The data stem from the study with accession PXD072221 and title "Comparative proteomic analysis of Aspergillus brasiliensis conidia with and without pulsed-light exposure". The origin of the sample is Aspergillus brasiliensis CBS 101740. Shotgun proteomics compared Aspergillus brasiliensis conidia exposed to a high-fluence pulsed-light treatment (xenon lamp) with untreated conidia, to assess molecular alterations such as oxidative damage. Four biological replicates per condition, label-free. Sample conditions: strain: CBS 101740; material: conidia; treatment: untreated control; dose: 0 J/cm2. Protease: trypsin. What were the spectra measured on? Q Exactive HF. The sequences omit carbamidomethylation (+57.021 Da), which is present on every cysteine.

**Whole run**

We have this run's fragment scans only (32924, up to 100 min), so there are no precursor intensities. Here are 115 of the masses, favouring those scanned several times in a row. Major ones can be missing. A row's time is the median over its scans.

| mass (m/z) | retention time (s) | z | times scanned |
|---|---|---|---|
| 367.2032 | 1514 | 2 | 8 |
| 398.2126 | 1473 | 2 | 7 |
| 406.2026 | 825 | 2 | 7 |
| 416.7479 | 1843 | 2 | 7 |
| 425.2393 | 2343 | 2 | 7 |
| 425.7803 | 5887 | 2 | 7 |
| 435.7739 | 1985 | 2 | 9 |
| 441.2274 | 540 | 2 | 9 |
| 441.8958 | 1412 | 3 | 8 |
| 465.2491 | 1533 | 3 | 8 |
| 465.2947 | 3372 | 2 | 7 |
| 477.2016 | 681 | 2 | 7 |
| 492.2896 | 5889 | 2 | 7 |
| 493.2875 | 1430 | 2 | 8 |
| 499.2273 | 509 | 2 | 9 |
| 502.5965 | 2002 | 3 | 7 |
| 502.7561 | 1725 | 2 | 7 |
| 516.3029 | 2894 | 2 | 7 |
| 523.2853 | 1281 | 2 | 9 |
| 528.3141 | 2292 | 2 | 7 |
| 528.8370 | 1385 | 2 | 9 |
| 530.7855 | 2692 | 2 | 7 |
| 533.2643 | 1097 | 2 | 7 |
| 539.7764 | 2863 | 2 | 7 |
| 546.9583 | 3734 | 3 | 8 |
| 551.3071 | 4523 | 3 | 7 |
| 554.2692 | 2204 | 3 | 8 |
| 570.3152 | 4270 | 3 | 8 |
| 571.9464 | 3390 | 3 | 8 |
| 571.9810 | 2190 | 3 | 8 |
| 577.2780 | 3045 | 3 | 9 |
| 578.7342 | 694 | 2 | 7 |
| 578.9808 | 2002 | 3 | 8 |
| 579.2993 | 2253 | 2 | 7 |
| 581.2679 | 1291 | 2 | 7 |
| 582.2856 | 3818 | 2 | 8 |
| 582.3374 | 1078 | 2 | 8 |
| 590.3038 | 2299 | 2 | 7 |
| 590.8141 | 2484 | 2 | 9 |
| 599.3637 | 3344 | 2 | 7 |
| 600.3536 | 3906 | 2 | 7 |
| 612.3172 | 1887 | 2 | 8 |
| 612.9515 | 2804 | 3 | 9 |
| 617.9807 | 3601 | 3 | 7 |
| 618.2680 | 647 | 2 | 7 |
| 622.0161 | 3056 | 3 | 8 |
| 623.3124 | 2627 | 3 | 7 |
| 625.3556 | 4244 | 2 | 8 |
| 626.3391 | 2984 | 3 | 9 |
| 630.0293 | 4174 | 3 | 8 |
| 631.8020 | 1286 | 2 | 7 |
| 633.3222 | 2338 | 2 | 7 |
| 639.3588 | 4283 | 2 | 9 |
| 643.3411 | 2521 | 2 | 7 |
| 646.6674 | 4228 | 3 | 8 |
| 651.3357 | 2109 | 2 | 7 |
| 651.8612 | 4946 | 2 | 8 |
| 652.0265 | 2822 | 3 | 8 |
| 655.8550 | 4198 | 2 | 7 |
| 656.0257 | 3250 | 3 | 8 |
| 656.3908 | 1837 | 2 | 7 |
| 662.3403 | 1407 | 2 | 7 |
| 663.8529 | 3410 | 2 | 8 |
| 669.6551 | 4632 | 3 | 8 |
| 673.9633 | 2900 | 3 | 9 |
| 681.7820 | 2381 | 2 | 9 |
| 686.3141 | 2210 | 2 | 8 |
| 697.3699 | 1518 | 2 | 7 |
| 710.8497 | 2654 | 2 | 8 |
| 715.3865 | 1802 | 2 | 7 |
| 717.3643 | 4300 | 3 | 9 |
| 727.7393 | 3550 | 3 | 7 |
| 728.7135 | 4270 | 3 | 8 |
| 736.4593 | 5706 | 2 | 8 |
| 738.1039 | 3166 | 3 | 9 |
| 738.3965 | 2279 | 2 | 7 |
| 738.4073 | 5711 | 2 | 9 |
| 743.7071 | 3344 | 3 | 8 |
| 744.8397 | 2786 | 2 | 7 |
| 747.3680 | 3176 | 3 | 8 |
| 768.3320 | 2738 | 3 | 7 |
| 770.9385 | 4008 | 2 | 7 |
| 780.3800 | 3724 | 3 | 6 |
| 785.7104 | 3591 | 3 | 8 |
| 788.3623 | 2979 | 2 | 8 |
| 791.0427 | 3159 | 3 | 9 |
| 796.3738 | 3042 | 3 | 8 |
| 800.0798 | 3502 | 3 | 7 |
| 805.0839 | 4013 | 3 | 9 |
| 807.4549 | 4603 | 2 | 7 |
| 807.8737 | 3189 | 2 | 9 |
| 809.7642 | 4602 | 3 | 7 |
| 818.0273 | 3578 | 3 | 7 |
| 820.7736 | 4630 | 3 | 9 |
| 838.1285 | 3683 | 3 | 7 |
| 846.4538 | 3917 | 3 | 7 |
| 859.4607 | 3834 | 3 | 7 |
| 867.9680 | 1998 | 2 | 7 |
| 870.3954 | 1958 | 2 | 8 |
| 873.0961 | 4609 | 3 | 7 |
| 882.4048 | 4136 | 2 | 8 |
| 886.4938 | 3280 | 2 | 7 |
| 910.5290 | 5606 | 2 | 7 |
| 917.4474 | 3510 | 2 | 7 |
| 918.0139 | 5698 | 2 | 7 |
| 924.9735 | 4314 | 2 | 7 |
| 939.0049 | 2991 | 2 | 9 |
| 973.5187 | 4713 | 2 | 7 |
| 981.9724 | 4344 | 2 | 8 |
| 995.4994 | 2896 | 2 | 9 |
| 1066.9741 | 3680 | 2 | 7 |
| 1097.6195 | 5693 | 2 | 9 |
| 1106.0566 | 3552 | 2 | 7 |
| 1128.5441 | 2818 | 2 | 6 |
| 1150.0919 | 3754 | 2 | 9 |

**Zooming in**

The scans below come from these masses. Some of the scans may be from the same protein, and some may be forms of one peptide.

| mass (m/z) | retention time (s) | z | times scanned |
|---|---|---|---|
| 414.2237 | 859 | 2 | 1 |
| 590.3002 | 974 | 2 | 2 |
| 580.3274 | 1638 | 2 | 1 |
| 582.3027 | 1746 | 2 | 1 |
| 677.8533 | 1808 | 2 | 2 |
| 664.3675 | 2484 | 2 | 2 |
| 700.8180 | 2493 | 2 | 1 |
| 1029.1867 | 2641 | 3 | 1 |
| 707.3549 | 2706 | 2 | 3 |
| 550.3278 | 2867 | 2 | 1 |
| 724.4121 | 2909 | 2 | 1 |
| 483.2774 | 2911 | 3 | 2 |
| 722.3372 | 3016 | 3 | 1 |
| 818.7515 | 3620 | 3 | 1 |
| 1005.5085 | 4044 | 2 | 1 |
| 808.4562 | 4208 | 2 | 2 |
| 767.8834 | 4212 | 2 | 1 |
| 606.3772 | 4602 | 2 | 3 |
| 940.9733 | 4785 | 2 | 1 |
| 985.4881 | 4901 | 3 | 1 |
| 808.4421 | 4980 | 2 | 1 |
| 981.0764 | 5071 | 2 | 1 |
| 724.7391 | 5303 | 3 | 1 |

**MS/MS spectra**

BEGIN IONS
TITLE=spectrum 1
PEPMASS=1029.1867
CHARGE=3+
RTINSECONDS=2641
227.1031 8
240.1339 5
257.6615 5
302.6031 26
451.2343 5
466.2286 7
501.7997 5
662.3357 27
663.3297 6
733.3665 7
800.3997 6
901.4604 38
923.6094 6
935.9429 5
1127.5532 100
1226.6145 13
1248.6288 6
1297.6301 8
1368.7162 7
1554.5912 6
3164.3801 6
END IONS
Proposed sequence: HASVPGADLGQGGSQHGQRITQAPGEDRTR via the M+2 peak (prob. 45%); alternatively VVINHAPTTRLNVYVCGEGSSGELGLGSAK (prob. 5%)
Different peptides fit this precursor.
From: MICOS complex subunit MIC60 (ASPBRDRAFT_75860, A0A1L9UHW4), if the peptide is right
Interpreted peaks (best match):
* 733.37 = y_6
* 901.46 = y_8
* 451.23 = y_8(2+)
* 1127.55 = b_23(2+)
* 1226.61 = y_11-17

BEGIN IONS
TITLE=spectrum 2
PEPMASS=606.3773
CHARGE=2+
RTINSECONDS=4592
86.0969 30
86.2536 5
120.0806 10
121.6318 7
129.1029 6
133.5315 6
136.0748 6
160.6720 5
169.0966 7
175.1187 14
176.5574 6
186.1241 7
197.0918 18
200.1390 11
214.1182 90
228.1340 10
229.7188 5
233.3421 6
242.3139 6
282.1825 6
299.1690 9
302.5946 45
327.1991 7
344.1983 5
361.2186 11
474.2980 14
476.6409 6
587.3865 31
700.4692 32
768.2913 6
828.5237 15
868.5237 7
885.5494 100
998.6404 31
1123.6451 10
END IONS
Proposed sequence: VNIGQIILSVR (prob. 99%)
From: Uncharacterized protein (ASPBRDRAFT_186543, A0A1L9U6M8)
Interpreted peaks:
* 175.12 = y_1
* 361.22 = y_3
* 474.30 = y_4
* 587.39 = y_5
* 700.47 = y_6
* 828.52 = y_7
* 885.55 = y_8
* 998.64 = y_9
* 214.12 = b_2
* 327.20 = b_3
* 868.52 = y_8-17
* 197.09 = b_2-17
* 186.12 = a_2
* 200.14 = int. NI-28
* 228.13 = int. NI
* 299.17 = int. IGQ
* 86.10 = imm L/I

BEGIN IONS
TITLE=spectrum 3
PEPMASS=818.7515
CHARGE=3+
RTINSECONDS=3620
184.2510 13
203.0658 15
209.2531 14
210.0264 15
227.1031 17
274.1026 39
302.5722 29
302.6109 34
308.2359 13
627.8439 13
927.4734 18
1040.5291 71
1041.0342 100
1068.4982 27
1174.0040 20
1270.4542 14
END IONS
Proposed sequence: SDAVPEATLAAPARVEEEVNLDR via the M+2 peak (prob. 60%)
From: Translation initiation factor 5A-like N-terminal domain-containing protein (ASPBRDRAFT_29489, A0A1L9ULJ6), if the peptide is right
Interpreted peaks:
* 927.47 = y_17(2+)
* 1040.53 = y_19(2+)
* 203.07 = b_2
* 274.10 = b_3
* 1041.03 = y_19(2+) iso1

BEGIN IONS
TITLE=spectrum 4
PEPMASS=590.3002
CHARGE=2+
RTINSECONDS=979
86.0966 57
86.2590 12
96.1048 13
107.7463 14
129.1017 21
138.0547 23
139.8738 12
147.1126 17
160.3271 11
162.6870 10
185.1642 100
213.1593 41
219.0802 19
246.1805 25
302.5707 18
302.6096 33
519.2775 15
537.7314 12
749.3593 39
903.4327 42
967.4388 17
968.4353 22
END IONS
Proposed sequence: LVAM(+15.99)TETGDVK (prob. 99%)
From: Translation initiation factor 5A-like N-terminal domain-containing protein (ASPBRDRAFT_29489, A0A1L9ULJ6)
Interpreted peaks:
* 147.11 = y_1
* 246.18 = y_2
* 519.28 = y_5
* 749.36 = y_7
* 967.44 = y_9
* 213.16 = b_2
* 129.10 = y_1-18
* 185.16 = a_2
* 219.08 = int. AM(+15.99)
* 86.10 = imm L/I

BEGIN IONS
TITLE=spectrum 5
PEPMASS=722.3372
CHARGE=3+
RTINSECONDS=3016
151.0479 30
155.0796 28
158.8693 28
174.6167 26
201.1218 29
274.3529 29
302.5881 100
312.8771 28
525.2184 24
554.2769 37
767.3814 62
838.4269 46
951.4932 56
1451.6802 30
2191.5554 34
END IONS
Proposed sequence: QAFDGLYACGELAGGVHGANR via the M+2 peak (prob. 35%); alternatively Q(+0.98)AFDGLYACGELAGGVHGANR via the M+1 peak (prob. 25%)
The extra dalton could be deamidation or an isotope peak.
From: fumarate reductase (NADH) (ASPBRDRAFT_43079, A0A1L9UJ02), if the peptide is right
Interpreted peaks (best match):
* 554.28 = y_5
* 767.38 = y_8
* 838.43 = y_9
* 951.49 = y_10

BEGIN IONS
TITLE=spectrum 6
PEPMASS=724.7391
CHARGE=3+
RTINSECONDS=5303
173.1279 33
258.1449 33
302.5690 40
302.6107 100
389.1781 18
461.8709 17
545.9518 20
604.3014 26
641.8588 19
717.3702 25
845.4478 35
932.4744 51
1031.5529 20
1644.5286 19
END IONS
Proposed sequence: SLGLPYQVVAIVSGALNNAASK (prob. 60%)
From: serine--tRNA ligase (ASPBRDRAFT_184768, A0A1L9UAU1), if the peptide is right
Interpreted peaks:
* 604.30 = y_6
* 845.45 = y_9
* 932.47 = y_10
* 1031.55 = y_11
* 258.14 = b_3
* 173.13 = a_2

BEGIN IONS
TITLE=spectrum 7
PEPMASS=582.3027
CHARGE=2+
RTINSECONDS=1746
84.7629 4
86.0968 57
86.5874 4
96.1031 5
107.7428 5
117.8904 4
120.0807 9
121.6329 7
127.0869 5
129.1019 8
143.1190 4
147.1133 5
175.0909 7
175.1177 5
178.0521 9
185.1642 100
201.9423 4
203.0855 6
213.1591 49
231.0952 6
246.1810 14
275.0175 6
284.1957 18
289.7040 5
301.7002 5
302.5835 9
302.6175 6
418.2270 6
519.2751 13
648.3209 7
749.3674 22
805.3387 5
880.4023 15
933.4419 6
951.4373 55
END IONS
Compared with scan 4, the neutral mass is about 16.00 Da lighter. The peaks in common include that scan's b_2, y_1, y_2, y_5 and y_7. Shifted by that mass: scan 4's y_9 to 951.44.
Proposed sequence: LVAMTETGDVK (prob. 99%)
From: Translation initiation factor 5A-like N-terminal domain-containing protein (ASPBRDRAFT_29489, A0A1L9ULJ6)
Interpreted peaks:
* 147.11 = y_1
* 246.18 = y_2
* 418.23 = y_4
* 519.28 = y_5
* 648.32 = y_6
* 749.37 = y_7
* 880.40 = y_8
* 951.44 = y_9
* 213.16 = b_2
* 284.20 = b_3
* 129.10 = y_1-18
* 933.44 = y_9-18
* 185.16 = a_2
* 175.09 = int. AM-28
* 203.09 = int. AM
* 231.10 = int. TE
* 86.10 = imm L/I

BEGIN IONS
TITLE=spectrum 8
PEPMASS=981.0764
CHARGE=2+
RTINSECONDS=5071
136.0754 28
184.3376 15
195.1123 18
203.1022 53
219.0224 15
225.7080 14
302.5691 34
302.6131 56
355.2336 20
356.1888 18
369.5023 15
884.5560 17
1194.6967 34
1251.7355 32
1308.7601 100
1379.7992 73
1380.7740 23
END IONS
Proposed sequence: ILQNLAGGPNVVALLDVVR (prob. 90%)
From: Casein kinase II subunit alpha (ASPBRDRAFT_30035, A0A1L9UIW5)
Interpreted peaks:
* 884.56 = y_8
* 1251.74 = y_12
* 1308.76 = y_13
* 1379.80 = y_14
* 355.23 = b_3

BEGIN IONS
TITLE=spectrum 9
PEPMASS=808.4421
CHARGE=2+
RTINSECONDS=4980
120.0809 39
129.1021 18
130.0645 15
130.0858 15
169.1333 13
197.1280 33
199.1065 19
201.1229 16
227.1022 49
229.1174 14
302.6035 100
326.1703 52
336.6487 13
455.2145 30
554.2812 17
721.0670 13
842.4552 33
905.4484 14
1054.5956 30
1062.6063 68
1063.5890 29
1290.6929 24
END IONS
Proposed sequence: VPEVEPIWTSIFAK (prob. 60%)
From: Large ribosomal subunit protein P1 (ASPBRDRAFT_44955, A0A1L9UGJ4), if the peptide is right
Interpreted peaks:
* 197.13 = b_2
* 326.17 = b_3
* 554.28 = b_5
* 129.10 = y_1-18
* 130.09 = y_1-17
* 201.12 = y_2-17
* 169.13 = a_2
* 199.11 = int. PE-28
* 227.10 = int. PE
* 229.12 = int. EV
* 455.21 = int. PEVE
* 120.08 = imm F

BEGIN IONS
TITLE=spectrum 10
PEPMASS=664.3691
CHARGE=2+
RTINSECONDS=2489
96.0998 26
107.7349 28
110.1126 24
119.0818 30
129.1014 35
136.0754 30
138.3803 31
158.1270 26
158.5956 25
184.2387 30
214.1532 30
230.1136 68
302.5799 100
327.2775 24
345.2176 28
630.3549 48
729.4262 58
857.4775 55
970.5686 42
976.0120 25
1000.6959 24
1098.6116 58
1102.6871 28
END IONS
Proposed sequence: TQQLQVAVDAVR (prob. 99%)
From: MICOS complex subunit MIC60 (ASPBRDRAFT_75860, A0A1L9UHW4)
Interpreted peaks:
* 345.22 = y_3
* 630.35 = y_6
* 729.43 = y_7
* 857.48 = y_8
* 970.57 = y_9
* 1098.61 = y_10
* 230.11 = b_2

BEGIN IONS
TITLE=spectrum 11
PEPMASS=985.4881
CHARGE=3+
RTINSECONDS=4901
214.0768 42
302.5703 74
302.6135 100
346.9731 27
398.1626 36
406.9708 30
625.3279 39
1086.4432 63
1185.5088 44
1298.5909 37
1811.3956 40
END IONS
Proposed sequence: TASLLFQVPGGADGPSGVLVCGEDSVTYR via the M+2 peak (prob. 60%)
From: Pre-mRNA-splicing factor RSE1 (ASPBRDRAFT_205603, A0A1L9UNL8), if the peptide is right
Interpreted peaks:
* 625.33 = y_5
* 1086.44 = y_9
* 1185.51 = y_10
* 1298.59 = y_11

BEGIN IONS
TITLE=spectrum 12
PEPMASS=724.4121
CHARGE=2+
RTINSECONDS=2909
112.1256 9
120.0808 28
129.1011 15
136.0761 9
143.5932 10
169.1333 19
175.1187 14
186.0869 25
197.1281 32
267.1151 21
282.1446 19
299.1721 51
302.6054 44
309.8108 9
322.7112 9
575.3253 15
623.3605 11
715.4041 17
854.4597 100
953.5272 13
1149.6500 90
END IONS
Proposed sequence: QGLPVVPQGHLFR (prob. 90%)
From: Translation initiation factor 5A-like N-terminal domain-containing protein (ASPBRDRAFT_29489, A0A1L9ULJ6)
Interpreted peaks:
* 175.12 = y_1
* 854.46 = y_7
* 953.53 = y_8
* 1149.65 = y_10
* 575.33 = y_10(2+)
* 186.09 = b_2
* 299.17 = b_3
* 623.36 = y_11-17(2+)
* 282.14 = b_3-17
* 715.40 = p-18(2+)
* 169.13 = int. PV-28
* 197.13 = int. PV
* 120.08 = imm F

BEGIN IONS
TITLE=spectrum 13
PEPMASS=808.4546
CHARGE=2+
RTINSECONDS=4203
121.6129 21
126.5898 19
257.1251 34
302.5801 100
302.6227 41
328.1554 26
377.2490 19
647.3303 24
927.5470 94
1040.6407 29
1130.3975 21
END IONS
Proposed sequence: AGQATFIPLETIQVK (prob. 90%)
From: Structural maintenance of chromosomes protein (ASPBRDRAFT_51403, A0A1L9UVQ4)
Interpreted peaks:
* 927.55 = y_8
* 1040.64 = y_9
* 257.13 = b_3
* 328.16 = b_4

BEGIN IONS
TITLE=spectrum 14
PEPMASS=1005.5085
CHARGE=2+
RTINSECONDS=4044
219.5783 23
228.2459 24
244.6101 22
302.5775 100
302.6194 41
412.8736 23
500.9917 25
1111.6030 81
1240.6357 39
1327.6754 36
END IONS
Proposed sequence: YNGFSLSEPSPTVAAAIER via the M+1 peak (prob. 55%)
From: PX domain-containing protein (ASPBRDRAFT_115446, A0A1L9UY80), if the peptide is right
Interpreted peaks:
* 1111.60 = y_11
* 1240.64 = y_12
* 1327.68 = y_13

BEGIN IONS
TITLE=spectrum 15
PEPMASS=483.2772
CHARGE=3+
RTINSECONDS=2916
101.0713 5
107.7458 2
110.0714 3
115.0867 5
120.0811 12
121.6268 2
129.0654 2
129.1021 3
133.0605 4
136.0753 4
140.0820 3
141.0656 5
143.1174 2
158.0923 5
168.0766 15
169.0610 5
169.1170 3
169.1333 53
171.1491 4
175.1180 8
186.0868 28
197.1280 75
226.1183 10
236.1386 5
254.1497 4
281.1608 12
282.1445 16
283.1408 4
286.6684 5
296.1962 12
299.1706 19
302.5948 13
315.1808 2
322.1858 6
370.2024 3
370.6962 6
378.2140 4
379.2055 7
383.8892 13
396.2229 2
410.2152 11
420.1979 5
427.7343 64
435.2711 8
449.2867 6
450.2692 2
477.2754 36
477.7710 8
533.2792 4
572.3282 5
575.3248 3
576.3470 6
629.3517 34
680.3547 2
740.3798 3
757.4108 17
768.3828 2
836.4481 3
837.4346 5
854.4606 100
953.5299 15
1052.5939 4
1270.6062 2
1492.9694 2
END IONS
The same neutral mass as scan 12, in a different charge state and at about the same time. The peaks in common include that scan's b_2, b_3, y_1, y_7, y_8 and y_10(2+).
Proposed sequence: QGLPVVPQGHLFR (prob. 99%)
From: Translation initiation factor 5A-like N-terminal domain-containing protein (ASPBRDRAFT_29489, A0A1L9ULJ6)
Interpreted peaks:
* 175.12 = y_1
* 322.19 = y_2
* 435.27 = y_3
* 572.33 = y_4
* 286.67 = y_4(2+)
* 629.35 = y_5
* 315.18 = y_5(2+)
* 757.41 = y_6
* 379.21 = y_6(2+)
* 854.46 = y_7
* 427.73 = y_7(2+)
* 953.53 = y_8
* 477.28 = y_8(2+)
* 1052.59 = y_9
* 575.32 = y_10(2+)
* 383.89 = y_10(3+)
* 186.09 = b_2
* 299.17 = b_3
* 396.22 = b_4
* 740.38 = y_6-17
* 370.70 = y_6-17(2+)
* 837.43 = y_7-17
* 168.08 = b_2-18
* 169.06 = b_2-17
* 281.16 = b_3-18
* 282.14 = b_3-17
* 378.21 = b_4-18
* 576.35 = b_6-18
* 101.07 = a_1
* 158.09 = a_2
* 169.13 = int. PV-28
* 197.13 = int. PV
* 226.12 = int. PQ
* 283.14 = int. PQG
* 296.20 = int. PVV
* 420.20 = int. PQGH
* 533.28 = int. PQGHL
* 680.35 = int. PQGHLF
* 110.07 = imm H
* 120.08 = imm F

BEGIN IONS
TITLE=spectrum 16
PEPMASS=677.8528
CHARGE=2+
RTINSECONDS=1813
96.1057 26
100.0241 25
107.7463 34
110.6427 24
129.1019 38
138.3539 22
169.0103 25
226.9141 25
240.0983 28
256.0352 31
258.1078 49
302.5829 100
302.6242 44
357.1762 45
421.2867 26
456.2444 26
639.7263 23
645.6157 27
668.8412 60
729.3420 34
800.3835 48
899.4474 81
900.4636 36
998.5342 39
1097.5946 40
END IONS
Proposed sequence: QEVVVADEGGPVR (prob. 90%)
From: Translation initiation factor 5A-like N-terminal domain-containing protein (ASPBRDRAFT_29489, A0A1L9ULJ6)
Interpreted peaks:
* 729.34 = y_7
* 800.38 = y_8
* 899.45 = y_9
* 998.53 = y_10
* 1097.59 = y_11
* 258.11 = b_2
* 357.18 = b_3
* 456.24 = b_4
* 240.10 = b_2-18
* 668.84 = p-18(2+)

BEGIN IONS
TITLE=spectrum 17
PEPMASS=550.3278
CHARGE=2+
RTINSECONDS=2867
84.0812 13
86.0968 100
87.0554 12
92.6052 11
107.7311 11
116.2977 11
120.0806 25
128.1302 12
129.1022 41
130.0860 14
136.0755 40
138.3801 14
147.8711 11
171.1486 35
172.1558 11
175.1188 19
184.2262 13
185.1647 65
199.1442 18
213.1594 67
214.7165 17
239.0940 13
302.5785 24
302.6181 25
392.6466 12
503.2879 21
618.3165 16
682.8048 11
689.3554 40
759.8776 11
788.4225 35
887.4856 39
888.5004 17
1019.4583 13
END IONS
Proposed sequence: LVVVADLGGTR (prob. 99%)
From: Uncharacterized protein (ASPBRDRAFT_123590, A0A1L9ULY6)
Interpreted peaks:
* 175.12 = y_1
* 503.29 = y_5
* 618.32 = y_6
* 689.36 = y_7
* 788.42 = y_8
* 887.49 = y_9
* 213.16 = b_2
* 185.16 = a_2
* 171.15 = int. VV-28
* 199.14 = int. VV
* 86.10 = imm L/I

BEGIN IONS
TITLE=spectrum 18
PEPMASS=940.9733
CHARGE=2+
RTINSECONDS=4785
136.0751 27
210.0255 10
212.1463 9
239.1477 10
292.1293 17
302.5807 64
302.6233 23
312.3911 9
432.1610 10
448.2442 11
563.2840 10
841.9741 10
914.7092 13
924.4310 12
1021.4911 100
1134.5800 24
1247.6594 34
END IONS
Proposed sequence: YQENVLIPFVDDSVSR (prob. 90%)
From: Pre-mRNA-splicing factor RSE1 (ASPBRDRAFT_205603, A0A1L9UNL8)
Interpreted peaks:
* 448.24 = y_4
* 563.28 = y_5
* 924.43 = y_8
* 1021.49 = y_9
* 1134.58 = y_10
* 1247.66 = y_11
* 292.13 = b_2
* 136.08 = imm Y

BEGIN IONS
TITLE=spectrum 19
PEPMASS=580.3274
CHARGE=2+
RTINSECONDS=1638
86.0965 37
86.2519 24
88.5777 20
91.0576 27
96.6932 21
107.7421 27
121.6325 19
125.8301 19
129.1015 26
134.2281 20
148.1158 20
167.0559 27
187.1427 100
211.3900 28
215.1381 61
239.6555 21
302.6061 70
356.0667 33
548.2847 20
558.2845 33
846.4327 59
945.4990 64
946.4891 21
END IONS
Proposed sequence: TIVGLQTQGSR (prob. 90%)
From: Pre-mRNA-splicing factor RSE1 (ASPBRDRAFT_205603, A0A1L9UNL8)
Interpreted peaks:
* 548.28 = y_5
* 846.43 = y_8
* 945.50 = y_9
* 215.14 = b_2
* 187.14 = a_2
* 86.10 = imm L/I

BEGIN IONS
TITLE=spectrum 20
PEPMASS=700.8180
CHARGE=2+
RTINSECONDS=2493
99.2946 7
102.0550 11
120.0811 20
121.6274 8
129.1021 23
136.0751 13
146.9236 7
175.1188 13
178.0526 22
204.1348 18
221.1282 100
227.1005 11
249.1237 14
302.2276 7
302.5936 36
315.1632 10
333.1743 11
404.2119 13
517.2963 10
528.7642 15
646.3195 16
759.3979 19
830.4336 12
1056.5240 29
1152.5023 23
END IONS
Proposed sequence: TFDDYNQIAEGK (prob. 99%)
From: fumarate reductase (NADH) (ASPBRDRAFT_43079, A0A1L9UJ02)
Interpreted peaks:
* 204.13 = y_2
* 333.17 = y_3
* 404.21 = y_4
* 517.30 = y_5
* 759.40 = y_7
* 1152.50 = y_10
* 249.12 = b_2
* 129.10 = y_1-18
* 315.16 = y_3-18
* 221.13 = a_2
* 102.06 = imm E
* 120.08 = imm F
* 136.08 = imm Y

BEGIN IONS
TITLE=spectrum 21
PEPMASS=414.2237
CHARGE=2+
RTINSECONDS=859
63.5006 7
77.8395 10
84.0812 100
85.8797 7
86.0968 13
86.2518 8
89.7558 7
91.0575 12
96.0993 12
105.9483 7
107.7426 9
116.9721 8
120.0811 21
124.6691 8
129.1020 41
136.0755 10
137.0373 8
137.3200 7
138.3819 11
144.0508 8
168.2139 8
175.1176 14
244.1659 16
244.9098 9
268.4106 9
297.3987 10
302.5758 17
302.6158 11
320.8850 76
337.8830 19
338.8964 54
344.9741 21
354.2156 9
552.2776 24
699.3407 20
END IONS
Proposed sequence: unassigned

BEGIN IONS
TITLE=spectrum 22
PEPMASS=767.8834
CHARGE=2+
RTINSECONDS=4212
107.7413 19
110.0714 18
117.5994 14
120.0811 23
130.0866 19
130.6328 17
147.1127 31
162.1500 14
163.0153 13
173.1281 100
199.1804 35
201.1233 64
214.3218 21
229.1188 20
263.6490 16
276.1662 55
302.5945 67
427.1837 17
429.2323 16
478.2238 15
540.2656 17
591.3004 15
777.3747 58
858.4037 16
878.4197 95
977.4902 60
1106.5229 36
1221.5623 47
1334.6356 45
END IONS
Proposed sequence: TVLDEVTGELSDTR (prob. 99%)
From: Pre-mRNA-splicing factor RSE1 (ASPBRDRAFT_205603, A0A1L9UNL8)
Interpreted peaks:
* 276.17 = y_2
* 478.22 = y_4
* 591.30 = y_5
* 777.37 = y_7
* 878.42 = y_8
* 977.49 = y_9
* 1106.52 = y_10
* 1221.56 = y_11
* 1334.64 = y_12
* 201.12 = b_2
* 429.23 = b_4
* 540.27 = b_5-18
* 173.13 = a_2
* 229.12 = int. LD

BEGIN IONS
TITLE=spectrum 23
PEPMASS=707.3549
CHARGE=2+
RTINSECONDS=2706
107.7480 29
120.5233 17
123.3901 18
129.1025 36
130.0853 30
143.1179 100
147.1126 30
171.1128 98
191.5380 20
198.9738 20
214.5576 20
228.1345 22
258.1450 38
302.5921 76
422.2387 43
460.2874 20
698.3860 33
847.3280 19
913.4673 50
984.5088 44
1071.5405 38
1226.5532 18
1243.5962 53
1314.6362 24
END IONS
Proposed sequence: VAGDSASQYLFQK (prob. 99%)
From: fumarate reductase (NADH) (ASPBRDRAFT_43079, A0A1L9UJ02)
Interpreted peaks:
* 147.11 = y_1
* 422.24 = y_3
* 698.39 = y_5
* 913.47 = y_7
* 984.51 = y_8
* 1071.54 = y_9
* 1243.60 = y_11
* 1314.64 = y_12
* 171.11 = b_2
* 228.13 = b_3
* 129.10 = y_1-18
* 130.09 = y_1-17
* 258.15 = y_2-17
* 1226.55 = y_11-17
* 143.12 = a_2

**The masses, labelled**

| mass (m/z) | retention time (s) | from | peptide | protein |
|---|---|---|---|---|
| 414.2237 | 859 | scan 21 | not assigned | - |
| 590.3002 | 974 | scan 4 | LVAM(+15.99)TETGDVK | Translation initiation factor 5A-like N-terminal domain-containing protein (A0A1L9ULJ6) |
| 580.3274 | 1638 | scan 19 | TIVGLQTQGSR | Pre-mRNA-splicing factor RSE1 (A0A1L9UNL8) |
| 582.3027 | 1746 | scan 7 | LVAMTETGDVK | Translation initiation factor 5A-like N-terminal domain-containing protein (A0A1L9ULJ6) |
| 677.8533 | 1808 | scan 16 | QEVVVADEGGPVR | Translation initiation factor 5A-like N-terminal domain-containing protein (A0A1L9ULJ6) |
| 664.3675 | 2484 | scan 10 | TQQLQVAVDAVR | MICOS complex subunit MIC60 (A0A1L9UHW4) |
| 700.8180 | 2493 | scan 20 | TFDDYNQIAEGK | fumarate reductase (NADH) (A0A1L9UJ02) |
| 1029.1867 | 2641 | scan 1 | HASVPGADLGQGGSQHGQRITQAPGEDRTR via the M+2 peak (only a guess) | MICOS complex subunit MIC60 (A0A1L9UHW4), if the peptide is right |
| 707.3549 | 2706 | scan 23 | VAGDSASQYLFQK | fumarate reductase (NADH) (A0A1L9UJ02) |
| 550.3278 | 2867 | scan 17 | LVVVADLGGTR | Uncharacterized protein (A0A1L9ULY6) |
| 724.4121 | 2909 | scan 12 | QGLPVVPQGHLFR | Translation initiation factor 5A-like N-terminal domain-containing protein (A0A1L9ULJ6) |
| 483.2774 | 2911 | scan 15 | QGLPVVPQGHLFR | Translation initiation factor 5A-like N-terminal domain-containing protein (A0A1L9ULJ6) |
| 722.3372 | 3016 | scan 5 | QAFDGLYACGELAGGVHGANR via the M+2 peak (only a guess) | fumarate reductase (NADH) (A0A1L9UJ02), if the peptide is right |
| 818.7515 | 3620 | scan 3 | SDAVPEATLAAPARVEEEVNLDR via the M+2 peak (uncertain) | Translation initiation factor 5A-like N-terminal domain-containing protein (A0A1L9ULJ6), if the peptide is right |
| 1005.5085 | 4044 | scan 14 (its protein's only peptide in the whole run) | YNGFSLSEPSPTVAAAIER via the M+1 peak (uncertain) | PX domain-containing protein (A0A1L9UY80), if the peptide is right (rests on one peptide) |
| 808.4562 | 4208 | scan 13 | AGQATFIPLETIQVK | Structural maintenance of chromosomes protein (A0A1L9UVQ4) |
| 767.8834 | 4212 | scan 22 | TVLDEVTGELSDTR | Pre-mRNA-splicing factor RSE1 (A0A1L9UNL8) |
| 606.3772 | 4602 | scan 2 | VNIGQIILSVR | Uncharacterized protein (A0A1L9U6M8) |
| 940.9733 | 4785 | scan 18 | YQENVLIPFVDDSVSR | Pre-mRNA-splicing factor RSE1 (A0A1L9UNL8) |
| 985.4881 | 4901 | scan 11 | TASLLFQVPGGADGPSGVLVCGEDSVTYR via the M+2 peak (uncertain) | Pre-mRNA-splicing factor RSE1 (A0A1L9UNL8), if the peptide is right |
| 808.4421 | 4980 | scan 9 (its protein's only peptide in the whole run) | VPEVEPIWTSIFAK (uncertain) | Large ribosomal subunit protein P1 (A0A1L9UGJ4), if the peptide is right (rests on one peptide) |
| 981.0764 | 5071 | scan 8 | ILQNLAGGPNVVALLDVVR | Casein kinase II subunit alpha (A0A1L9UIW5) |
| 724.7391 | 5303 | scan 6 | SLGLPYQVVAIVSGALNNAASK (uncertain) | serine--tRNA ligase (A0A1L9UAU1), if the peptide is right |

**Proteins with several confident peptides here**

- Scans 4, 7, 12, 15 and 16: 3 peptides of Translation initiation factor 5A-like N-terminal domain-containing protein (ASPBRDRAFT_29489, A0A1L9ULJ6). These scans cover residues 356-368 and 478-501 of its 538 residues. Scan 3 may belong here too.
- Scans 18, 19 and 22: 3 peptides of Pre-mRNA-splicing factor RSE1 (ASPBRDRAFT_205603, A0A1L9UNL8). These scans cover residues 685-698, 981-991 and 1008-1023 of its 1209 residues. Scan 11 may belong here too.
- Scans 20 and 23: 2 peptides of fumarate reductase (NADH) (ASPBRDRAFT_43079, A0A1L9UJ02). These scans cover residues 226-237 and 323-335 of its 500 residues. Scan 5 may belong here too.